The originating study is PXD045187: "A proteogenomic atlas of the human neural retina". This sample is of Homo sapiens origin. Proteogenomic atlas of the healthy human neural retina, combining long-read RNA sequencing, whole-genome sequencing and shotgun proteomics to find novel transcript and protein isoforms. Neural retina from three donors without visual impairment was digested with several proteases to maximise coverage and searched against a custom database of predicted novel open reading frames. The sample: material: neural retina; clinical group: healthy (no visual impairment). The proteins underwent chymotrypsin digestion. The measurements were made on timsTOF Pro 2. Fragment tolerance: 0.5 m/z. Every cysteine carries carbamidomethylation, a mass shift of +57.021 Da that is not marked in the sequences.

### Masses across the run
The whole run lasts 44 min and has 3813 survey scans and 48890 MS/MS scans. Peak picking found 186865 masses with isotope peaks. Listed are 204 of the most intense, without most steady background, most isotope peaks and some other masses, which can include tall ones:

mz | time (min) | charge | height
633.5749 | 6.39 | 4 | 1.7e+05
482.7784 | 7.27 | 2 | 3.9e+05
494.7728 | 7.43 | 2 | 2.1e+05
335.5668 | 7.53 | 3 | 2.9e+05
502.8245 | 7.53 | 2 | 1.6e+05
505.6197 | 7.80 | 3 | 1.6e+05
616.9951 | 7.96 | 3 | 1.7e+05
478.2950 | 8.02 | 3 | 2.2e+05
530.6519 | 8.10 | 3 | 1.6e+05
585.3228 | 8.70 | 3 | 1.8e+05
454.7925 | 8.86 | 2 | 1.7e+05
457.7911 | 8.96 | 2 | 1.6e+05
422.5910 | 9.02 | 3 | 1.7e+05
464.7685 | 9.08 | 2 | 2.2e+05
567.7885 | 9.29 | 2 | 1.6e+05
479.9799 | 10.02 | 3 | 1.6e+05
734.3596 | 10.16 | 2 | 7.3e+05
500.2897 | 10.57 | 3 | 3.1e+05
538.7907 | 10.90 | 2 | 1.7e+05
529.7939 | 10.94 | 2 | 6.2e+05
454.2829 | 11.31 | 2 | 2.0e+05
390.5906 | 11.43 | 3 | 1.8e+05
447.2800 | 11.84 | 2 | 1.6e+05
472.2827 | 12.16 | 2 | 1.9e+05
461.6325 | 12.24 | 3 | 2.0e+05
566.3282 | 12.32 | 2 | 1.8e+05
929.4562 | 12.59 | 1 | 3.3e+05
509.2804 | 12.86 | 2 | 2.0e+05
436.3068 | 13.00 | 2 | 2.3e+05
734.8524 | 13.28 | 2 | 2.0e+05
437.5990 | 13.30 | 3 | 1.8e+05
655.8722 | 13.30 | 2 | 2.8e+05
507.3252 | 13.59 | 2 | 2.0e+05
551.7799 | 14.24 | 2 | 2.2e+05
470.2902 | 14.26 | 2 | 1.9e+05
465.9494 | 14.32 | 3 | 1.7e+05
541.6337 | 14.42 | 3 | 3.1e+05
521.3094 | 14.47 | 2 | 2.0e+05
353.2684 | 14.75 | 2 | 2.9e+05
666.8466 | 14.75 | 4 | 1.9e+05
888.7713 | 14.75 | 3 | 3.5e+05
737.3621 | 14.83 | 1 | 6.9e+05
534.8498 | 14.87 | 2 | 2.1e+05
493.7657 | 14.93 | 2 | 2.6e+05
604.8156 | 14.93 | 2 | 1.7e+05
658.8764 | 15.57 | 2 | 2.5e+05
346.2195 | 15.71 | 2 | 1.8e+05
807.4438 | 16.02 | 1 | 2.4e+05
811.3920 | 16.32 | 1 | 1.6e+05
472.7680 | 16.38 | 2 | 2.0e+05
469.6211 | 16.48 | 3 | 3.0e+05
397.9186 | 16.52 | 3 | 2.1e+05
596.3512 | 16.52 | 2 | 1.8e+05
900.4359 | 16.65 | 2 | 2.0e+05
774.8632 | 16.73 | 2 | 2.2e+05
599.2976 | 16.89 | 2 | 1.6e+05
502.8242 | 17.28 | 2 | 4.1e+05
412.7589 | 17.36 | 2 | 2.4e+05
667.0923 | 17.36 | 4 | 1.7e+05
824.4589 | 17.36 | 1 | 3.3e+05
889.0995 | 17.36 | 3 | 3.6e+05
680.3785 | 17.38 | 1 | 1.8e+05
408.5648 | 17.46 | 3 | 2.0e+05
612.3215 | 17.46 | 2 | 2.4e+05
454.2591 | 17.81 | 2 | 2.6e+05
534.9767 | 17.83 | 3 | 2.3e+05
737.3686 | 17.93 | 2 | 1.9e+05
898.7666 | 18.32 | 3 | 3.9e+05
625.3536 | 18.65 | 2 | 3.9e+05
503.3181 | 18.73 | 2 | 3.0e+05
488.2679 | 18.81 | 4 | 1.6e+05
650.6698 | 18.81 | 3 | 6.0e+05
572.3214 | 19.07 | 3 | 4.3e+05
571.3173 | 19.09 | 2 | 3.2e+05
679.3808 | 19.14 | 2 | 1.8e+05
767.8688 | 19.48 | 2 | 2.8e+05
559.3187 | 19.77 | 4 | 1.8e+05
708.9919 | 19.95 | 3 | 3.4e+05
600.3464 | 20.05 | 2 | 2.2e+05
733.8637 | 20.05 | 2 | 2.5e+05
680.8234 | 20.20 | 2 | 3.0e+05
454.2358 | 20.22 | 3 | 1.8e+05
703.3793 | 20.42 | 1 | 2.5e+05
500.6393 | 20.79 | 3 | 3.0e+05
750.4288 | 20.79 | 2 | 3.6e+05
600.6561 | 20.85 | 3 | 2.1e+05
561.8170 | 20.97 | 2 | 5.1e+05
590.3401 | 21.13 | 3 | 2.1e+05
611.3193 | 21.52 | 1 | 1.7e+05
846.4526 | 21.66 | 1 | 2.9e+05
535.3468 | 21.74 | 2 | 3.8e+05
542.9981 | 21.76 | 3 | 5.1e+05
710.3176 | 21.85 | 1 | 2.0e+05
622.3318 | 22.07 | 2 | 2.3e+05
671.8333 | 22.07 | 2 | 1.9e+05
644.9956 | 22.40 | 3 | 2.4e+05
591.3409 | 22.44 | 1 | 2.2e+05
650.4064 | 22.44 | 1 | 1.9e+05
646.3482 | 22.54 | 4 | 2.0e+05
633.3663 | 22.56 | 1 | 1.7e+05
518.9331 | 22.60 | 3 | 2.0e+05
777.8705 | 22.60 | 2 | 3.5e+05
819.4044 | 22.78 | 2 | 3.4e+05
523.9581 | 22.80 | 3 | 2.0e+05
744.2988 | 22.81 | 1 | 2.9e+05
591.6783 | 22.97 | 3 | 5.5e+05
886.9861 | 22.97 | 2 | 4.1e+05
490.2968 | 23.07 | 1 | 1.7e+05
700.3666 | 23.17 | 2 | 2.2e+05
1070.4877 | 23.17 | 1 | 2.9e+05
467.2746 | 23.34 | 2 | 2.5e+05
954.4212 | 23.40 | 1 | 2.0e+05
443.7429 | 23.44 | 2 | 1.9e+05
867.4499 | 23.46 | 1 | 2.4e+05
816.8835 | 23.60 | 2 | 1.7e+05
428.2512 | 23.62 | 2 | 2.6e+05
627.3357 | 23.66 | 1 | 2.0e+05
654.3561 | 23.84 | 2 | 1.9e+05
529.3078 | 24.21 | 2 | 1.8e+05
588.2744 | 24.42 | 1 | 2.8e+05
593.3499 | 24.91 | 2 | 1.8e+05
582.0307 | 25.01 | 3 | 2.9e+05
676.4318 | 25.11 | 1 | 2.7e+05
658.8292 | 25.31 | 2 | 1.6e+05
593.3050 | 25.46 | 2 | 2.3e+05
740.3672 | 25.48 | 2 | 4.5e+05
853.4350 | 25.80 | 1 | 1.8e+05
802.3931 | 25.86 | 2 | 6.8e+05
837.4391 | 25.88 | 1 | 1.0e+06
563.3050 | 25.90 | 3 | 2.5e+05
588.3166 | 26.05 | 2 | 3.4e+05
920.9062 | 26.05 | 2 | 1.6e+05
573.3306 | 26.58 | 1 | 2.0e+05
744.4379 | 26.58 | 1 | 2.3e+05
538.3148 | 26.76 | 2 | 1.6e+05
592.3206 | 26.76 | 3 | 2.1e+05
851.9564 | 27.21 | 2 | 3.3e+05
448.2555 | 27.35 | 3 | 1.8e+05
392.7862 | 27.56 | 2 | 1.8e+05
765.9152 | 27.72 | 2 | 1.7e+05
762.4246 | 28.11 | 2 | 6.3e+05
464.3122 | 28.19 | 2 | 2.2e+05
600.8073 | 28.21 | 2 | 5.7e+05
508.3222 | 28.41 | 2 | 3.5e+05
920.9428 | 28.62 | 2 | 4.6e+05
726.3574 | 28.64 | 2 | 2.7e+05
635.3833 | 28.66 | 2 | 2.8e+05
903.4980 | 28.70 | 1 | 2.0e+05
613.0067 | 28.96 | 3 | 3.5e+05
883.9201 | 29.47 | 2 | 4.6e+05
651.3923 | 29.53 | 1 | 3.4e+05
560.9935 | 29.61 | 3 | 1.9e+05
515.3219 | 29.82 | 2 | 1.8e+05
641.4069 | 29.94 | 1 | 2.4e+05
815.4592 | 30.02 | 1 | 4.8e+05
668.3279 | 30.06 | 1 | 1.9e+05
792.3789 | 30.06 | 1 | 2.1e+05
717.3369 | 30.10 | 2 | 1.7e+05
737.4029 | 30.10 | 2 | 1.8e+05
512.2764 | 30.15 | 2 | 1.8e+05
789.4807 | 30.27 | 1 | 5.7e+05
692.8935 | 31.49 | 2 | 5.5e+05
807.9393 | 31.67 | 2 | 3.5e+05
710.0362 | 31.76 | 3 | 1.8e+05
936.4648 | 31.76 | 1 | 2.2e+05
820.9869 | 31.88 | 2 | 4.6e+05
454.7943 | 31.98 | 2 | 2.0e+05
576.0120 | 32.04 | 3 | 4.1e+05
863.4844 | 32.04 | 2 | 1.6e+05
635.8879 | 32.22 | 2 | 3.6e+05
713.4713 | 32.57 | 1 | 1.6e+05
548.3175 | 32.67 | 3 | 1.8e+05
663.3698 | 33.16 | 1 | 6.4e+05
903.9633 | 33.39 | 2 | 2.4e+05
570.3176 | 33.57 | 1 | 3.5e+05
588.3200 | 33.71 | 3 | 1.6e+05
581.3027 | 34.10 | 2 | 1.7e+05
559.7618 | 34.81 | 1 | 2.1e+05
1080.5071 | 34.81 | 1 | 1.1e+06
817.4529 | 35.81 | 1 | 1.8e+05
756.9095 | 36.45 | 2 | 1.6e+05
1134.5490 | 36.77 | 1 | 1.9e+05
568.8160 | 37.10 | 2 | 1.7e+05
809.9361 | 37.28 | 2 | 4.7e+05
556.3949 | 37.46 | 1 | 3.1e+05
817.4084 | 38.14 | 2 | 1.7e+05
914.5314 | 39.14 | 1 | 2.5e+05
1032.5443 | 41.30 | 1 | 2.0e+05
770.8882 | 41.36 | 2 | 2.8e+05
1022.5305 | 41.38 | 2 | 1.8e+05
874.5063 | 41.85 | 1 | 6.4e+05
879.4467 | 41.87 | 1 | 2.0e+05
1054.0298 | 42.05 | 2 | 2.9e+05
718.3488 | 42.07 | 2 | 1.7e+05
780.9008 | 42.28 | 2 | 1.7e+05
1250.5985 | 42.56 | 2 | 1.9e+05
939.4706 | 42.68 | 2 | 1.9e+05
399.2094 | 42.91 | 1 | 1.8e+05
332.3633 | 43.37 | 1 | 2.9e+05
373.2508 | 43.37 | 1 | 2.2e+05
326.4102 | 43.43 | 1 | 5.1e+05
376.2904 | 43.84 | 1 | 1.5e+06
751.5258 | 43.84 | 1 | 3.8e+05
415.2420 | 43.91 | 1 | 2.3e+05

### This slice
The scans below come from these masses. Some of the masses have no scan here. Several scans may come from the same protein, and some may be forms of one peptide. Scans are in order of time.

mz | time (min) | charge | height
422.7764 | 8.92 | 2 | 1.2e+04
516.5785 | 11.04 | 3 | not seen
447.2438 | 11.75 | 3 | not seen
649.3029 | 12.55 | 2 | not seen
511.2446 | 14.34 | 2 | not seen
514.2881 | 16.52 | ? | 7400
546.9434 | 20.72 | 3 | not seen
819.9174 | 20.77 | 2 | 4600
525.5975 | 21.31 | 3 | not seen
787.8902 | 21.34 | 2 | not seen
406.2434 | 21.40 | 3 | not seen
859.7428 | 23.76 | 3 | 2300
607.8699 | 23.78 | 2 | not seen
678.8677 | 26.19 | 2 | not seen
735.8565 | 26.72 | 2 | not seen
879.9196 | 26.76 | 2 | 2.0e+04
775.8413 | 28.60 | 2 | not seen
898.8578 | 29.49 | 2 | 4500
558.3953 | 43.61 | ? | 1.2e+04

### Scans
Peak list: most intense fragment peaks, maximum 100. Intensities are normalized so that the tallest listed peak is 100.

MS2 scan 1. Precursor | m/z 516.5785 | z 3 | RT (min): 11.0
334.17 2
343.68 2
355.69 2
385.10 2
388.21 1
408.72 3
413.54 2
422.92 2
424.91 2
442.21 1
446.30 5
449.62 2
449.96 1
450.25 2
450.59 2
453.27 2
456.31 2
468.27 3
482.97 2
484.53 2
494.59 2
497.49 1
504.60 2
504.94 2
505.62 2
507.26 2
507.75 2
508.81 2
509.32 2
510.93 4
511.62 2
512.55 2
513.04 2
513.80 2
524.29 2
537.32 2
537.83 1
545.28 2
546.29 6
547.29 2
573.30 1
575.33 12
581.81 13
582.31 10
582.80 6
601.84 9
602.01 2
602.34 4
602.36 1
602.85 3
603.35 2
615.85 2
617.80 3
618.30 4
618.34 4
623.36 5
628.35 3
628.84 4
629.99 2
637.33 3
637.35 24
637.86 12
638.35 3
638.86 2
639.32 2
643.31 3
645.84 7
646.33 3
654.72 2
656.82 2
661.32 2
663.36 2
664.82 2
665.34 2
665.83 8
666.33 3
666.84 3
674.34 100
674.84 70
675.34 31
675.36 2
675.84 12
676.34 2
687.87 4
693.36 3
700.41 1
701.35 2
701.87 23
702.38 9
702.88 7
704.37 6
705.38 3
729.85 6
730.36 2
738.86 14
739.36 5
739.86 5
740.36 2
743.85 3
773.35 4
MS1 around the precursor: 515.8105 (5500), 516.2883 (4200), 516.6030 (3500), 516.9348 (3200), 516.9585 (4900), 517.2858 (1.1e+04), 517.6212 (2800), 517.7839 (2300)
Peptide call: AEGQARCAEEARSL (99%)
Source protein: Synemin (SYNM, O15061)
Labelled peaks: 446.30 = y4; 575.33 = y5; 581.81 = y10^2+; 674.34 = y12^2+; 704.37 = y6; 705.38 = y6 13C; 738.86 = y13^2+; 773.35 = b7

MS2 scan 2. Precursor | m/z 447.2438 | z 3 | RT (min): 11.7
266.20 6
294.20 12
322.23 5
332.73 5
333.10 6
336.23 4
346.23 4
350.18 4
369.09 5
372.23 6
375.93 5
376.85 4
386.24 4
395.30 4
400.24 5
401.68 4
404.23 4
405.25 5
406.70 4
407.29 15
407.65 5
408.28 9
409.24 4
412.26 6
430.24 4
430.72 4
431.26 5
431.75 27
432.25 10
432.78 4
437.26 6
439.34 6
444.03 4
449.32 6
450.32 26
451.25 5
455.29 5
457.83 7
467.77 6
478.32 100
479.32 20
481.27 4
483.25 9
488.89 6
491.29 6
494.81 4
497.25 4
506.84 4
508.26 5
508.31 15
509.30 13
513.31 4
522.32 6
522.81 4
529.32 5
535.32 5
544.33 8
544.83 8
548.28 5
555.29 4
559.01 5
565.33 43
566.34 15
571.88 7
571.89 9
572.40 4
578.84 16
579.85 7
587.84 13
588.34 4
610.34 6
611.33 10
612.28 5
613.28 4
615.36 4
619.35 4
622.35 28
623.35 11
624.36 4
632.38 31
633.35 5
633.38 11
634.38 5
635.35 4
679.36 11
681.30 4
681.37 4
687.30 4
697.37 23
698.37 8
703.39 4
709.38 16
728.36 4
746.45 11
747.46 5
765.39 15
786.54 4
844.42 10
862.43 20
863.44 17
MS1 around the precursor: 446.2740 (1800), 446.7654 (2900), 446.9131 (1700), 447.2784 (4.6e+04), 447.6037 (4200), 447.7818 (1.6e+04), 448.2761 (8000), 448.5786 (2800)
Peptide call: RHIAPGPKETSF (90%)
Source protein: Synemin (SYNM, O15061)
Labelled peaks: 266.20 = a2; 294.20 = b2; 407.29 = b3; 431.75 = y8^2+; 450.32 = a4; 478.32 = b4; 479.32 = b4 13C; 483.25 = y4; 544.33 = b10^2+; 578.84 = b11-H2O^2+; 587.84 = b11^2+; 611.33 = y5; 612.28 = y5 13C; 632.38 = b6; 633.35 = b6 13C; 765.39 = y7; 844.42 = y8-H2O; 862.43 = y8

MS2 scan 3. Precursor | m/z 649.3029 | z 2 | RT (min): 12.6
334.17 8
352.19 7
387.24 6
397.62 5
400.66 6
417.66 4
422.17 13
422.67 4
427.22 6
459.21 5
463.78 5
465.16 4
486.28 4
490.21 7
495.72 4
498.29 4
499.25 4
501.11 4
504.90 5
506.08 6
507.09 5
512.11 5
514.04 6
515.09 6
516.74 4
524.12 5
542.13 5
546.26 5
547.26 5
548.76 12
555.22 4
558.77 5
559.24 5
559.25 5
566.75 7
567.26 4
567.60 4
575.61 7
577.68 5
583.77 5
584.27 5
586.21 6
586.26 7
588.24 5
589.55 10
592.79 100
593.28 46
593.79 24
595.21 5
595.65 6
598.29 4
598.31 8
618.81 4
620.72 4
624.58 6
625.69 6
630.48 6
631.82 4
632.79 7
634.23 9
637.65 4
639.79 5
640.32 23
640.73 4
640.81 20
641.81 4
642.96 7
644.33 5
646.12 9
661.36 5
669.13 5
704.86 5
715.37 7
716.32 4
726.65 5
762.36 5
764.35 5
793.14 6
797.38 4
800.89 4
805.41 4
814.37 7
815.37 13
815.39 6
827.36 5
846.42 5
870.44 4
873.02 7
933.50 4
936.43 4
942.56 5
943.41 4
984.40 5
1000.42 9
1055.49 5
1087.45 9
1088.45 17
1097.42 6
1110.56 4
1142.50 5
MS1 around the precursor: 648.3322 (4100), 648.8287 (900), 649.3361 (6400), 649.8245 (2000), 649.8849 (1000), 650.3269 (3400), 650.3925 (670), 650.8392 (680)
Peptide call: IPSGESEVAGGASH (99%)
Source protein: Synemin (SYNM, O15061)
Labelled peaks: 592.79 = y13^2+; 598.31 = y7; 640.32 = parent-H2O^2+; 814.37 = y9; 870.44 = b9; 984.40 = b11; 1000.42 = y11; 1055.49 = b12; 1087.45 = y12; 1142.50 = b13

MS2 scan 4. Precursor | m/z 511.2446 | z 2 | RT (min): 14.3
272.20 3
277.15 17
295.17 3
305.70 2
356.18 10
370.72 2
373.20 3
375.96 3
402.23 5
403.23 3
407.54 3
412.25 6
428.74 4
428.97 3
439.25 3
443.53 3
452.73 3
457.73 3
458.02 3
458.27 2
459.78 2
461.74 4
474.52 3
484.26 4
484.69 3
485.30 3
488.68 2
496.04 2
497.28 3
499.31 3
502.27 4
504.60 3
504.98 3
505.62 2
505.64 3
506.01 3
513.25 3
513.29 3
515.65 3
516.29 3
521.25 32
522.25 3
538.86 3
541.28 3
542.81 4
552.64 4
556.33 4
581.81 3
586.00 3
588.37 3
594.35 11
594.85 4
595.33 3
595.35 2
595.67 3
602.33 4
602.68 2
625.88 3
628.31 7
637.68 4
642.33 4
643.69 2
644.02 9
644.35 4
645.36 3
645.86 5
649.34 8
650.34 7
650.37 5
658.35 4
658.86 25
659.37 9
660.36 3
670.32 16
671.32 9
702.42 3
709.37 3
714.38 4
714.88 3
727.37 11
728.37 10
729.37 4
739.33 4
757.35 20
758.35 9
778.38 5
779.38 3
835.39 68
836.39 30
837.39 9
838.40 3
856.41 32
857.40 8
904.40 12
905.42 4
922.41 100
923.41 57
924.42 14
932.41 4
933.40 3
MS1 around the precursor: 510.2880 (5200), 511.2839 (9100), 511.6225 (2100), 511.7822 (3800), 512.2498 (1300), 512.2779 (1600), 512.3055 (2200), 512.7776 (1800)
Peptide call: VSGEKPEEF (99%)
Source protein: Synemin (SYNM, O15061)
Labelled peaks: 277.15 = y2-H2O; 295.17 = y2; 373.20 = b4; 484.26 = b5-NH3; 521.25 = y4; 522.25 = y4 13C; 649.34 = y5; 709.37 = b7-H2O; 727.37 = b7; 778.38 = y6; 835.39 = y7; 836.39 = y7 13C; 856.41 = b8; 857.40 = b8 13C; 904.40 = y8-H2O; 922.41 = y8; 923.41 = y8 13C

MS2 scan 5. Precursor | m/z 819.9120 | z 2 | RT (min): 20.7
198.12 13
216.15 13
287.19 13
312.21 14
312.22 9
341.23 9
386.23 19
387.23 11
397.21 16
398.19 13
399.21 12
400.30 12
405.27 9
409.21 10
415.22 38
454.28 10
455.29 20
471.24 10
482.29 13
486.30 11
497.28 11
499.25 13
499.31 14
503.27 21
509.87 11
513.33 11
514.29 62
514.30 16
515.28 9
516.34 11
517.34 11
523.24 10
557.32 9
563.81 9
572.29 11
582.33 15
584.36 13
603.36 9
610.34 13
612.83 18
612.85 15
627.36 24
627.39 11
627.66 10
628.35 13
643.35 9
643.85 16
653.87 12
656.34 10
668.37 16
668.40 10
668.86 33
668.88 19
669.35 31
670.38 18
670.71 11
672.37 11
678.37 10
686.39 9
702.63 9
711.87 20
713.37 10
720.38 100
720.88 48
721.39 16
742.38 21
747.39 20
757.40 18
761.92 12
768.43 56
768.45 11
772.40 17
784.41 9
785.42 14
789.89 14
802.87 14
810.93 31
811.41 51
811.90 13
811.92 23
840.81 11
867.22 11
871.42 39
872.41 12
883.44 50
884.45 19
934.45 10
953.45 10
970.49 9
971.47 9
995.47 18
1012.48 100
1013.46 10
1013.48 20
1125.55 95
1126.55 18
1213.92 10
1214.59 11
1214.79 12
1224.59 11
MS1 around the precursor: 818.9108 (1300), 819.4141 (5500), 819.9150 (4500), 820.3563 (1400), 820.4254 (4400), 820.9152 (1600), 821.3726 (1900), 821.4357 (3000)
Peptide call: AQSQVLEDVSQAARH (99%)
Source protein: Synemin (SYNM, O15061)
Labelled peaks: 287.19 = b3; 312.21 = y2; 397.21 = b4-H2O; 415.22 = b4; 454.28 = y4; 486.30 = a5; 497.28 = b5-NH3; 514.29 = b5; 582.33 = y5; 610.34 = b6-NH3; 612.83 = y11^2+; 627.36 = b6; 669.35 = y6; 720.38 = y13^2+; 768.43 = y7; 784.41 = y14^2+; 810.93 = parent-H2O^2+; 871.42 = b8; 872.41 = b8 13C; 883.44 = y8; 884.45 = y8 13C; 953.45 = b9-NH3; 970.49 = b9; 995.47 = y9-NH3; 1012.48 = y9; 1013.46 = y9 13C; 1125.55 = y10; 1126.55 = y10 13C; 1224.59 = y11

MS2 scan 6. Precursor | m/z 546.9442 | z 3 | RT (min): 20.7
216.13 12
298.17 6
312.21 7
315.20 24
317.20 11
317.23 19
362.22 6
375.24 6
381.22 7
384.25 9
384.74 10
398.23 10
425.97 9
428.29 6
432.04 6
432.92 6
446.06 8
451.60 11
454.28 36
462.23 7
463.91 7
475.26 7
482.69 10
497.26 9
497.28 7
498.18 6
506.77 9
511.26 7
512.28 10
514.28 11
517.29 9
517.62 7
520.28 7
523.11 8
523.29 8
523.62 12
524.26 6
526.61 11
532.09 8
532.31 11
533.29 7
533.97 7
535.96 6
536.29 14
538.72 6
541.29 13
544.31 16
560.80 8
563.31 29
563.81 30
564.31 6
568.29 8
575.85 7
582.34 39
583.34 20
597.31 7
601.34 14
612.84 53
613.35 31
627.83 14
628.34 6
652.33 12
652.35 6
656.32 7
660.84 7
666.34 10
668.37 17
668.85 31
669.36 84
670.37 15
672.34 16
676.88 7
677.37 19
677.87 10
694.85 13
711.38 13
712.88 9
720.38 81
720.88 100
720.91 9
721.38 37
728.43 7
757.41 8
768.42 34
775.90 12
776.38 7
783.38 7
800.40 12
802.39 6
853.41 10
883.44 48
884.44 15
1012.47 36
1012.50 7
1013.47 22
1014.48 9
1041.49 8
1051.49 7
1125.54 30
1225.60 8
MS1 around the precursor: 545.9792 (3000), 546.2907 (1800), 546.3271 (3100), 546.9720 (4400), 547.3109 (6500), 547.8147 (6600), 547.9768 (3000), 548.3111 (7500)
The same neutral mass as scan 5, at another charge and at about the same time. The peaks in common include that scan's y5, y6, y7, y8, y9, y10, y11^2+ and y13^2+.
Peptide call: AQSQVLEDVSQAARH (99%)
Source protein: Synemin (SYNM, O15061)
Labelled peaks: 312.21 = y2; 384.74 = y7^2+; 454.28 = y4; 497.26 = b5-NH3; 506.77 = y9^2+; 514.28 = b5; 520.28 = b10-H2O^2+; 541.29 = parent-H2O^3+; 563.31 = y10^2+; 582.34 = y5; 583.34 = y5 13C; 612.84 = y11^2+; 652.33 = y6-NH3; 669.36 = y6; 670.37 = y6 13C; 676.88 = y12^2+; 711.38 = y13-H2O^2+; 720.38 = y13^2+; 768.42 = y7; 853.41 = b8-H2O; 883.44 = y8; 884.44 = y8 13C; 1012.47 = y9; 1125.54 = y10

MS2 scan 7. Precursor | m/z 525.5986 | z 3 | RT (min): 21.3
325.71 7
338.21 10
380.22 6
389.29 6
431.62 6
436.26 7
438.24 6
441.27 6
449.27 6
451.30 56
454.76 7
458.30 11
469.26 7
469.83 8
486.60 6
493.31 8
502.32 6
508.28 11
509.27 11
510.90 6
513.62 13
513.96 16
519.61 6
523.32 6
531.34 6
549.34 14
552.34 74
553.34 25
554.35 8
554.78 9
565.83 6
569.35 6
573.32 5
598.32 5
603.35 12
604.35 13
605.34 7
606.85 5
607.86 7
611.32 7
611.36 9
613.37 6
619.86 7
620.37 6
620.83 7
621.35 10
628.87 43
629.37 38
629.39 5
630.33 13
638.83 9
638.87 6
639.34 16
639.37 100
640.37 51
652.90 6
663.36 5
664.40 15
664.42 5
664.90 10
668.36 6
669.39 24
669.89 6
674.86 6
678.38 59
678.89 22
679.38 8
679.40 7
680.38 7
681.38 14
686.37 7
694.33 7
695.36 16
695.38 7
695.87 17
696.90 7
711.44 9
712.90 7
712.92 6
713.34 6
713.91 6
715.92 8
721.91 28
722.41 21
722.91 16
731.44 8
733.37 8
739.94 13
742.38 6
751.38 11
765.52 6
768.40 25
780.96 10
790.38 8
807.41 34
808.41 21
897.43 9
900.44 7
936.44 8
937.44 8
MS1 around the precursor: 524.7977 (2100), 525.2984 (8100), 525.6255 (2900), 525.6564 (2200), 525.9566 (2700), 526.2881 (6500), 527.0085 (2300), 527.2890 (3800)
Peptide call: GQIHIEEESTIRY (99%)
Source protein: Synemin (SYNM, O15061)
Labelled peaks: 338.21 = y2; 436.26 = b4; 449.27 = y7^2+; 451.30 = y3; 513.96 = y8^2+; 531.34 = b5-H2O; 549.34 = b5; 552.34 = y4; 553.34 = y4 13C; 621.35 = y5-H2O; 638.83 = y10^2+; 639.37 = y5; 640.37 = y5 13C; 678.38 = b6; 695.36 = y11^2+; 768.40 = y6; 807.41 = b7; 808.41 = b7 13C; 897.43 = y7; 936.44 = b8

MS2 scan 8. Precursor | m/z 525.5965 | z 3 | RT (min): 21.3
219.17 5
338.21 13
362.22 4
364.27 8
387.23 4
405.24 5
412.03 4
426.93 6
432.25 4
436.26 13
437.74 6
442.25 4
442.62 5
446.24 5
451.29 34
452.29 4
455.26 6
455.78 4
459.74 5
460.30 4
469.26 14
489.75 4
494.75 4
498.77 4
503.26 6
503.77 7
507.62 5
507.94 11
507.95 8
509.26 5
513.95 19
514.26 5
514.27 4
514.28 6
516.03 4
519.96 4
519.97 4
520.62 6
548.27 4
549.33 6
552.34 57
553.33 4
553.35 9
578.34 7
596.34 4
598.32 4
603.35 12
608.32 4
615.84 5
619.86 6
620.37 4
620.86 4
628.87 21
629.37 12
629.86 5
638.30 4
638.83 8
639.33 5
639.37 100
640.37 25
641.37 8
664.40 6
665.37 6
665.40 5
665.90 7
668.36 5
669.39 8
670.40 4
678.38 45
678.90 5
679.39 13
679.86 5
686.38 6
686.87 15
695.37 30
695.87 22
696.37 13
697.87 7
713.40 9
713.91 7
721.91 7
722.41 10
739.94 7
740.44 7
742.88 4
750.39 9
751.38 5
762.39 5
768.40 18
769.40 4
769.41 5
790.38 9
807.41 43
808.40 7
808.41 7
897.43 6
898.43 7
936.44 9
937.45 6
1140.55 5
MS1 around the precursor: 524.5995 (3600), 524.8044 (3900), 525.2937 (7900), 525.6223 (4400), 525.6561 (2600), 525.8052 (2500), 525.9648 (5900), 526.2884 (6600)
The same precursor as scan 7 and at about the same time. The peaks in common include that scan's y3, y4, y5, y6, y7, y8^2+, y10^2+ and y11^2+.
Peptide call: GQIHIEEESTIRY (99%)
Source protein: Synemin (SYNM, O15061)
Labelled peaks: 338.21 = y2; 436.26 = b4; 451.29 = y3; 452.29 = y3 13C; 513.95 = y8^2+; 549.33 = b5; 552.34 = y4; 553.33 = y4 13C; 638.83 = y10^2+; 639.37 = y5; 640.37 = y5 13C; 678.38 = b6; 695.37 = y11^2+; 750.39 = y6-H2O or y12-H2O^2+; 768.40 = y6; 769.40 = y6 13C; 790.38 = b7-NH3; 807.41 = b7; 808.40 = b7 13C; 897.43 = y7; 936.44 = b8; 937.45 = b8 13C

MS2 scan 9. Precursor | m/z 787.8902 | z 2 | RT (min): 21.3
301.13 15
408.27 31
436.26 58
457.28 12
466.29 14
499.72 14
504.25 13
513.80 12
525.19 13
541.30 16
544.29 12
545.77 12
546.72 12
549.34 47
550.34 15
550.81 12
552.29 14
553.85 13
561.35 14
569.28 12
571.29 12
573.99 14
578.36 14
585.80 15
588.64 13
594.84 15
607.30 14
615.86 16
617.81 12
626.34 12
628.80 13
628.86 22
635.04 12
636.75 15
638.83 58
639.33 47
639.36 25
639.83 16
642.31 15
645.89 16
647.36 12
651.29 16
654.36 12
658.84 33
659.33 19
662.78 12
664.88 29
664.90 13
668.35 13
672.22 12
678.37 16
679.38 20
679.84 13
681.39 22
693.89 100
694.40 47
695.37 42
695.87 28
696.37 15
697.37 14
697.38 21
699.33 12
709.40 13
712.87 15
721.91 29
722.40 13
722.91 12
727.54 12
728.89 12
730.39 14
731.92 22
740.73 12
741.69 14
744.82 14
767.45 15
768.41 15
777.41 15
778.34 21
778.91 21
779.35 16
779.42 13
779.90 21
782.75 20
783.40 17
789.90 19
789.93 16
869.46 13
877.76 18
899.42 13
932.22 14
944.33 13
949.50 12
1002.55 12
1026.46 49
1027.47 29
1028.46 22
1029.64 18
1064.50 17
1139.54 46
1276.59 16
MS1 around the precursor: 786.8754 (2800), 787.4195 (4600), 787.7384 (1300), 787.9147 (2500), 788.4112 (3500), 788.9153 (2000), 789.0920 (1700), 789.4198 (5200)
The same neutral mass as scan 8, at another charge and at about the same time. Recurring here: that scan's b4, b5, b6, y4, y5, y6 and y10^2+.
Peptide call: GQIHIEEESTIRY (99%)
Source protein: Synemin (SYNM, O15061)
Labelled peaks: 408.27 = a4; 436.26 = b4; 549.34 = b5; 550.34 = b5 13C; 552.29 = y4; 638.83 = y10^2+; 639.33 = y5; 678.37 = b6; 768.41 = y6; 778.91 = parent-H2O^2+; 1026.46 = y8; 1027.47 = y8 13C; 1139.54 = y9; 1276.59 = y10

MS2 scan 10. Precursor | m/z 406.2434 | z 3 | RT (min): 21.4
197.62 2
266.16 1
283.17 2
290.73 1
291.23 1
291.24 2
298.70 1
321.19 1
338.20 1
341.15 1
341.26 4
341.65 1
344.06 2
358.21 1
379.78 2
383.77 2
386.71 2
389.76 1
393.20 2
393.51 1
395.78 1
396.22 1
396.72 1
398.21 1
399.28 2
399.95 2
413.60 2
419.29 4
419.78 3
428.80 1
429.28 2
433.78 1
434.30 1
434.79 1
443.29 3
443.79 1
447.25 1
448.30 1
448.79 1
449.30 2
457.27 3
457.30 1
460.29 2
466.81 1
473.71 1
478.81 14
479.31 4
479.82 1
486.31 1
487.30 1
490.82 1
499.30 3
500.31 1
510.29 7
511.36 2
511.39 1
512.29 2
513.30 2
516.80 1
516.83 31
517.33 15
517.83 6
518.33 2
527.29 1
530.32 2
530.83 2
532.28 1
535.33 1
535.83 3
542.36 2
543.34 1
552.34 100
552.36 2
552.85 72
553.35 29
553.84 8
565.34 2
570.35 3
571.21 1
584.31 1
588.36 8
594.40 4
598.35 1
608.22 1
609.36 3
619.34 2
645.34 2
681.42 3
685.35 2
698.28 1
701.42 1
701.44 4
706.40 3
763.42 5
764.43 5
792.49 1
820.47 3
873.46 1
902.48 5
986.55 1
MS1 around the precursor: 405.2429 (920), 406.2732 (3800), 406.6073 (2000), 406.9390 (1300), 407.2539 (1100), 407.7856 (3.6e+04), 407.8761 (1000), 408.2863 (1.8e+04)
Peptide call: IAIRGPVSRTF (99%)
Source protein: Synemin (SYNM, O15061)
Labelled peaks: 460.29 = y8^2+; 510.29 = y4; 516.83 = y9^2+; 552.34 = y10^2+; 609.36 = y5; 706.40 = y6; 763.42 = y7

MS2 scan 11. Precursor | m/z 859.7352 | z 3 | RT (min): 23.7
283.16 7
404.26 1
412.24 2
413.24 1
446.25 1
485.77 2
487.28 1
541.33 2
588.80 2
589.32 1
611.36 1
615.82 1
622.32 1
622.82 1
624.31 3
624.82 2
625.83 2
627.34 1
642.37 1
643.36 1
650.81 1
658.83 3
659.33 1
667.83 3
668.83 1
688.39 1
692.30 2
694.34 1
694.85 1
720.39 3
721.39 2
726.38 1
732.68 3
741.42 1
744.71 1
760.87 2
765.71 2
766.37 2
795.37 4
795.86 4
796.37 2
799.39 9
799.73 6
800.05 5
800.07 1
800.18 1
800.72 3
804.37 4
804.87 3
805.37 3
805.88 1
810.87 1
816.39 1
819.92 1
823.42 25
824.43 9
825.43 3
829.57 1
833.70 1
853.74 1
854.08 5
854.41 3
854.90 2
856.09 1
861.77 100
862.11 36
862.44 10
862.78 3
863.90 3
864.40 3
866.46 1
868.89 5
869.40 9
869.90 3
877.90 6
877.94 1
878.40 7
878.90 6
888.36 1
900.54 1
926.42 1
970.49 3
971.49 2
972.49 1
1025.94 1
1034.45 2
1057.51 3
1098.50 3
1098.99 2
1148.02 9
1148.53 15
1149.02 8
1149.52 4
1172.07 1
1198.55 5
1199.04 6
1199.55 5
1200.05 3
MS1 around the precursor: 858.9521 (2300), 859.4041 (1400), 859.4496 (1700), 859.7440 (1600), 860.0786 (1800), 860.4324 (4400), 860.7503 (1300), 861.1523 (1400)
Peptide call: KQFTQSPETEASADSFPDTKVTY (99%)
Source protein: Synemin (SYNM, O15061)
Labelled peaks: 283.16 = y2; 412.24 = y7^2+; 588.80 = b10^2+; 624.31 = b11^2+; 667.83 = b12^2+; 720.39 = b6; 760.87 = b14^2+; 799.39 = b7-H2O or b22^3+; 804.37 = b15^2+; 823.42 = y7; 824.43 = y7 13C; 877.90 = b16^2+; 970.49 = y8; 1057.51 = y9; 1098.50 = b20^2+; 1148.02 = b21^2+; 1198.55 = b22^2+

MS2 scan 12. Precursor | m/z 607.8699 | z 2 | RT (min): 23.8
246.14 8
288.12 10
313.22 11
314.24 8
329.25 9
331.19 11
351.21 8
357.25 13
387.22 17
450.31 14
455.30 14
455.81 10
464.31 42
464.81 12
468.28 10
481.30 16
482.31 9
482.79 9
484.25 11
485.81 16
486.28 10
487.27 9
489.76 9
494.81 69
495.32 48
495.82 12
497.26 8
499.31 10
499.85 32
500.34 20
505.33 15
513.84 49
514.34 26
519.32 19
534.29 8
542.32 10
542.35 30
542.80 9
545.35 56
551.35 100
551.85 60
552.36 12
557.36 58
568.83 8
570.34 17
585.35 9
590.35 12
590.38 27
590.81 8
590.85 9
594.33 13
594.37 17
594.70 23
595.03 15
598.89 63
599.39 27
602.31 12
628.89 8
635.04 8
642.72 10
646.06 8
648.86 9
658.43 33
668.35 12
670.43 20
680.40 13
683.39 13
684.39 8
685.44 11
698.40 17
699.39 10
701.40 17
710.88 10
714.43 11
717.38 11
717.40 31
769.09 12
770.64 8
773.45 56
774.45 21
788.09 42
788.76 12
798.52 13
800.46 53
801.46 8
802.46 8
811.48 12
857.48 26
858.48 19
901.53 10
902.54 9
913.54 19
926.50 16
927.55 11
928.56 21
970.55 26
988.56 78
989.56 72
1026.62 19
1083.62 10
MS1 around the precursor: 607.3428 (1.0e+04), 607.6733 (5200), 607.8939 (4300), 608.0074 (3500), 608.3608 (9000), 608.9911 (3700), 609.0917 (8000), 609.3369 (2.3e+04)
Peptide call: LLSKDIKEVGL (99%)
Source protein: Synemin (SYNM, O15061)
Labelled peaks: 288.12 = y3; 314.24 = b3; 387.22 = y7^2+; 464.31 = b8^2+; 494.81 = y9^2+; 513.84 = b9^2+; 542.35 = b10^2+ or y10-H2O^2+; 545.35 = y5; 551.35 = y10^2+; 557.36 = b5; 598.89 = parent-H2O^2+; 658.43 = y6; 670.43 = b6; 770.64 = a7; 773.45 = y7; 774.45 = y7 13C; 798.52 = b7; 901.53 = y8; 970.55 = y9-H2O; 988.56 = y9; 1026.62 = b9; 1083.62 = b10

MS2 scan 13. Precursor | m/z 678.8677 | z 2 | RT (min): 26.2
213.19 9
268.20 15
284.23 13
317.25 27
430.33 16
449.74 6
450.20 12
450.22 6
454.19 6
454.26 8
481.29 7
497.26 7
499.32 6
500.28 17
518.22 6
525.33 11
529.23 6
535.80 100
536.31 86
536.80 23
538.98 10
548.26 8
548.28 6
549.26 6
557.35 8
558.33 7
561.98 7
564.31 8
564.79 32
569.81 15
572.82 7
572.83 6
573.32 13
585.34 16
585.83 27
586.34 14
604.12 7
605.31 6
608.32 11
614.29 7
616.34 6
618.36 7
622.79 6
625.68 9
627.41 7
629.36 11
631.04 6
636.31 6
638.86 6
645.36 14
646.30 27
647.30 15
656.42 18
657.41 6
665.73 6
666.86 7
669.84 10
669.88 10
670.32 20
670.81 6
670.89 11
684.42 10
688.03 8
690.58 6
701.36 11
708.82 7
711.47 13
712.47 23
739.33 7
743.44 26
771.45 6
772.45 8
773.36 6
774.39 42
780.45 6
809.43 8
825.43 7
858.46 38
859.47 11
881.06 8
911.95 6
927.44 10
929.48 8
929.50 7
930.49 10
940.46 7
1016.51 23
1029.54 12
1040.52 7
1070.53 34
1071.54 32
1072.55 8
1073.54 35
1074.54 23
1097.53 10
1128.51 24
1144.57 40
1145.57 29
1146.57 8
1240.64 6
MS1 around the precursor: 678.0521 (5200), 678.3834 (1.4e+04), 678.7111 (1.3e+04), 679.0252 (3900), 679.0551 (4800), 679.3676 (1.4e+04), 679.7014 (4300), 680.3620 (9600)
Peptide call: VLAGSADSPELGKL (99%)
Source protein: Synemin (SYNM, O15061)
Labelled peaks: 213.19 = b2; 284.23 = b3; 317.25 = y3; 430.33 = y4; 481.29 = b6-H2O; 499.32 = b6; 572.82 = y12^2+; 614.29 = b7; 629.36 = y13^2+; 656.42 = y6; 657.41 = y6 13C; 669.84 = parent-H2O^2+; 701.36 = b8; 743.44 = y7; 780.45 = b9-H2O; 858.46 = y8; 859.47 = y8 13C; 927.44 = b10; 929.48 = y9; 1016.51 = y10; 1040.52 = b11; 1073.54 = y11; 1074.54 = y11 13C; 1097.53 = b12; 1144.57 = y12; 1145.57 = y12 13C; 1240.64 = y13-NH3

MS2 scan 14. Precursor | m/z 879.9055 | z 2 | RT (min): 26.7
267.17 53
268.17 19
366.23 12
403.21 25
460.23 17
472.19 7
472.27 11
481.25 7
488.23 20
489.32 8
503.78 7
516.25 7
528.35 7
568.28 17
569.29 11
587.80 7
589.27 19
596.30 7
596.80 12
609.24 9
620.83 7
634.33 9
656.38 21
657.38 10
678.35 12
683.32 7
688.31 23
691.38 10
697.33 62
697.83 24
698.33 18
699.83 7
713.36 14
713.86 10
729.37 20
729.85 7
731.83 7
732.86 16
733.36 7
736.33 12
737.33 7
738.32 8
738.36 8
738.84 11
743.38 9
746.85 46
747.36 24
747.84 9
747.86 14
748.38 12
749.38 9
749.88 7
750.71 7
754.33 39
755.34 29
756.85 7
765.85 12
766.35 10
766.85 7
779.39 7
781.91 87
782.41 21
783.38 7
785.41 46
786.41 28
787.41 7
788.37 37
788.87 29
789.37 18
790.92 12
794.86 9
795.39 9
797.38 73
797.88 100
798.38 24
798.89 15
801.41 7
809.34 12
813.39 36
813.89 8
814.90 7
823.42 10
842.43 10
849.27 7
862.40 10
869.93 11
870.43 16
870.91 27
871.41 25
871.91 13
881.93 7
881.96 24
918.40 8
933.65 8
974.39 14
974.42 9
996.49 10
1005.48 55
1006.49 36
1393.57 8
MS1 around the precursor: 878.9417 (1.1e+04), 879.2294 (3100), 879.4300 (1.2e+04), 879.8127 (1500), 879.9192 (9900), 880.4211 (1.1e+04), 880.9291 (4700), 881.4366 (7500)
Peptide call: GLVKEEEGYGESDVTF (99%)
Source protein: Synemin (SYNM, O15061)
Labelled peaks: 267.17 = y2; 366.23 = y3; 481.25 = y4; 568.28 = y5; 596.30 = b11^2+; 656.38 = b6; 657.38 = b6 13C; 697.33 = y6; 736.33 = y7-H2O or y13-H2O^2+; 746.85 = b14^2+; 754.33 = y7; 785.41 = b7; 786.41 = b7 13C; 794.86 = y14^2+; 797.38 = b15^2+; 842.43 = b8; 870.91 = parent-H2O^2+; 974.39 = y9; 1005.48 = b9; 1006.49 = b9 13C; 1393.57 = b13

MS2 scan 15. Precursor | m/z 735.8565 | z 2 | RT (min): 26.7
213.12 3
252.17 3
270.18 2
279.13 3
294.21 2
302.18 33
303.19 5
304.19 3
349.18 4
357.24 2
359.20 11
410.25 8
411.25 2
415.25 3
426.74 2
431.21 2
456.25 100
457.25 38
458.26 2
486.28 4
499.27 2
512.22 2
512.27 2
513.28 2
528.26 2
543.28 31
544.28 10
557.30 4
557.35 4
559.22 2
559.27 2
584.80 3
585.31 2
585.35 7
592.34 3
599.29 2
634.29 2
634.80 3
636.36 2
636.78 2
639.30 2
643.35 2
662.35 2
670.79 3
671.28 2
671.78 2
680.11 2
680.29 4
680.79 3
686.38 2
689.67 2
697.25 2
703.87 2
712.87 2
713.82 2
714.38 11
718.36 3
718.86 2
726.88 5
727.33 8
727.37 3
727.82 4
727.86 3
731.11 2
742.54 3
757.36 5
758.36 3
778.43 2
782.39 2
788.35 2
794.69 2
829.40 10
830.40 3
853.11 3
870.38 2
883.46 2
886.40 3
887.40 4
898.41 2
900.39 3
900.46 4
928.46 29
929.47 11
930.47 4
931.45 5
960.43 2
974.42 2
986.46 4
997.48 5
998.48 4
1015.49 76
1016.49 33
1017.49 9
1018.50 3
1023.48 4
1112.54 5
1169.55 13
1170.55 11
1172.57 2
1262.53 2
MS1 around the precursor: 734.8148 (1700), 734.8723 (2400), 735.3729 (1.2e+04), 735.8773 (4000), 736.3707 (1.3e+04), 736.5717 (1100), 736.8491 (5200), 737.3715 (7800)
Peptide call: KVEEVEDVSPGPW (99%)
Source protein: Synemin (SYNM, O15061)
Labelled peaks: 302.18 = y2; 359.20 = y3; 456.25 = y4; 457.25 = y4 13C; 486.28 = b4; 543.28 = y5; 544.28 = y5 13C; 557.30 = a5; 585.35 = b5; 686.38 = a6; 697.25 = b6-NH3; 714.38 = b6; 726.88 = parent-H2O^2+; 757.36 = y7; 758.36 = y7 13C; 829.40 = b7; 830.40 = b7 13C; 886.40 = y8; 900.46 = a8; 928.46 = b8; 929.47 = b8 13C; 997.48 = b9-H2O; 1015.49 = b9; 1016.49 = b9 13C; 1112.54 = b10; 1169.55 = b11; 1170.55 = b11 13C

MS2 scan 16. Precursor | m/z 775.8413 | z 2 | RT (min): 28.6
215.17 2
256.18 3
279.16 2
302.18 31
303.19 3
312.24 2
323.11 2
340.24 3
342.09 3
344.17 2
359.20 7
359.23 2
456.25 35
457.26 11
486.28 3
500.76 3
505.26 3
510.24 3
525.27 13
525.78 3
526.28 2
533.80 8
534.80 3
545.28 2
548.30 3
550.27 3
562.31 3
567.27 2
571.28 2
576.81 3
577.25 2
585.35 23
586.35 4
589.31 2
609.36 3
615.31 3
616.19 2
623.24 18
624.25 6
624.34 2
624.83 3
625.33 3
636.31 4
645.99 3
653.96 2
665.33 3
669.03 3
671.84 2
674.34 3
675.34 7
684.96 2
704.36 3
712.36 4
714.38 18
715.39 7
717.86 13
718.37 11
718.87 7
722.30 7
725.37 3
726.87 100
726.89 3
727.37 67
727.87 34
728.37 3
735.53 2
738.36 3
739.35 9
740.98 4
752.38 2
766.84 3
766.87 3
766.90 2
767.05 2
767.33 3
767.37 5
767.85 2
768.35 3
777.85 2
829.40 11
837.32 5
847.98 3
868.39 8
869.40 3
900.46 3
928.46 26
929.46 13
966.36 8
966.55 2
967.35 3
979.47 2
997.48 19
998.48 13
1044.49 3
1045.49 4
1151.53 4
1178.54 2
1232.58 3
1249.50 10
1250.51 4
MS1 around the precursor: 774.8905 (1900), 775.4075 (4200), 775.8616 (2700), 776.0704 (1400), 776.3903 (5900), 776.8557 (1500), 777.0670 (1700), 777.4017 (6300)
Compared with scan 15, the neutral mass is about 79.97 Da heavier. Recurring here: that scan's b4, b5, b6, b7, b8, y2, y3 and y4. Moved by the same mass: scan 15's b11 to 1249.50, y5 to 623.24, y7 to 837.32, y8 to 966.36.
Peptide call: KVEEVEDVS[Phospho]PGPW (99%)
Source protein: Synemin (SYNM, O15061)
Labelled peaks: 302.18 = y2; 340.24 = b3-NH3; 359.20 = y3; 456.25 = y4; 457.26 = y4 13C; 486.28 = b4; 525.27 = y5-H3PO4; 567.27 = b5-H2O; 585.35 = b5; 586.35 = b5 13C; 623.24 = y5; 704.36 = y6-H2O; 714.38 = b6; 715.39 = b6 13C; 722.30 = y6; 726.87 = parent-H3PO4^2+; 739.35 = y7-H3PO4; 829.40 = b7; 837.32 = y7; 868.39 = y8-H3PO4; 869.40 = y8-H3PO4 13C; 928.46 = b8; 929.46 = b8 13C; 966.36 = y8; 997.48 = b9-H3PO4; 998.48 = b9-H3PO4 13C; 1151.53 = b11-H3PO4; 1232.58 = b11-NH3; 1249.50 = b11; 1250.51 = b11 13C

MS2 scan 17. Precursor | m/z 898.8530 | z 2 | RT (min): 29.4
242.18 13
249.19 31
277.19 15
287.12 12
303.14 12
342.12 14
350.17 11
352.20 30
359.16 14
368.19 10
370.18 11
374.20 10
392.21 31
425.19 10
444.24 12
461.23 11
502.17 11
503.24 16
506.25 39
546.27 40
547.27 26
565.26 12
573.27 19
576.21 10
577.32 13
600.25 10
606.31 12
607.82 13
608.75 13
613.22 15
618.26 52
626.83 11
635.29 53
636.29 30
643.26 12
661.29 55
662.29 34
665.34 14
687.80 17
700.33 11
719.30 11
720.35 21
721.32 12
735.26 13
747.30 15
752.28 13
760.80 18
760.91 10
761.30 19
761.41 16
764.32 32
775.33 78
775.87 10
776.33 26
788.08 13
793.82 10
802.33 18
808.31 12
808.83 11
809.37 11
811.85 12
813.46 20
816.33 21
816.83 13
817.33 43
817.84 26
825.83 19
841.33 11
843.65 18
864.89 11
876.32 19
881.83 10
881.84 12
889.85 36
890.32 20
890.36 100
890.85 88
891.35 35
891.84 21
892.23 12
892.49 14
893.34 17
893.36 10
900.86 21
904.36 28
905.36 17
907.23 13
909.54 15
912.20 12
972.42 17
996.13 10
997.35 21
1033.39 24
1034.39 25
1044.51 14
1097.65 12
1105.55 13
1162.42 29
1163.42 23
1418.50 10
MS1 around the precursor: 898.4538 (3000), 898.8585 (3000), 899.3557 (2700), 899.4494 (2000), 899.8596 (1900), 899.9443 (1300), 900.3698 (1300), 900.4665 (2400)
Peptide call: YLDNEEEENDGHWF (99%)
Source protein: Synemin (SYNM, O15061)
Labelled peaks: 249.19 = a2; 277.19 = b2; 352.20 = y2; 374.20 = b3-H2O; 392.21 = b3; 506.25 = b4; 546.27 = y4; 618.26 = b5-NH3; 635.29 = b5; 643.26 = y5-H2O; 661.29 = y5; 747.30 = b6-NH3; 760.80 = y12^2+; 764.32 = b6; 775.33 = y6; 817.33 = y13^2+; 876.32 = b7-NH3; 889.85 = parent-H2O^2+; 893.34 = b7; 904.36 = y7; 905.36 = y7 13C; 1033.39 = y8; 1162.42 = y9; 1163.42 = y9 13C

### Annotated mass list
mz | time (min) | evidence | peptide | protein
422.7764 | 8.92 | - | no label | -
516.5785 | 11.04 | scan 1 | AEGQARCAEEARSL | SYNM
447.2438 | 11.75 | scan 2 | RHIAPGPKETSF | SYNM
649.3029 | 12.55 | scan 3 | IPSGESEVAGGASH | SYNM
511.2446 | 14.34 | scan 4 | VSGEKPEEF | SYNM
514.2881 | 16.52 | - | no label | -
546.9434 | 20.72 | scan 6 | AQSQVLEDVSQAARH | SYNM
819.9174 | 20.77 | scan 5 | AQSQVLEDVSQAARH | SYNM
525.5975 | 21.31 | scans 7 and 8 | GQIHIEEESTIRY | SYNM
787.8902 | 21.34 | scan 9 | GQIHIEEESTIRY | SYNM
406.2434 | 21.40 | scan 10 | IAIRGPVSRTF | SYNM
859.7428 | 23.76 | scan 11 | KQFTQSPETEASADSFPDTKVTY | SYNM
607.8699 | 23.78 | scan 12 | LLSKDIKEVGL | SYNM
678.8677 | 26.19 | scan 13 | VLAGSADSPELGKL | SYNM
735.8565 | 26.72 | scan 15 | KVEEVEDVSPGPW | SYNM
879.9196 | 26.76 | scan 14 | GLVKEEEGYGESDVTF | SYNM
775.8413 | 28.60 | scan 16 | KVEEVEDVS[Phospho]PGPW | SYNM
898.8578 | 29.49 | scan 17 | YLDNEEEENDGHWF | SYNM
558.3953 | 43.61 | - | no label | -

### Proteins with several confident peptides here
- Scans 1, 2, 3, 4, 5, 6, 7, 8, 9, 10, 11, 12, 13, 14, 15, 16 and 17: 13 peptides of Synemin (SYNM, O15061). These scans cover residues 54-67, 648-670, 707-717, 756-764, 769-797, 851-863, 1075-1088, 1112-1126, 1417-1441, 1449-1460 and 1552-1565 of its 1565 residues.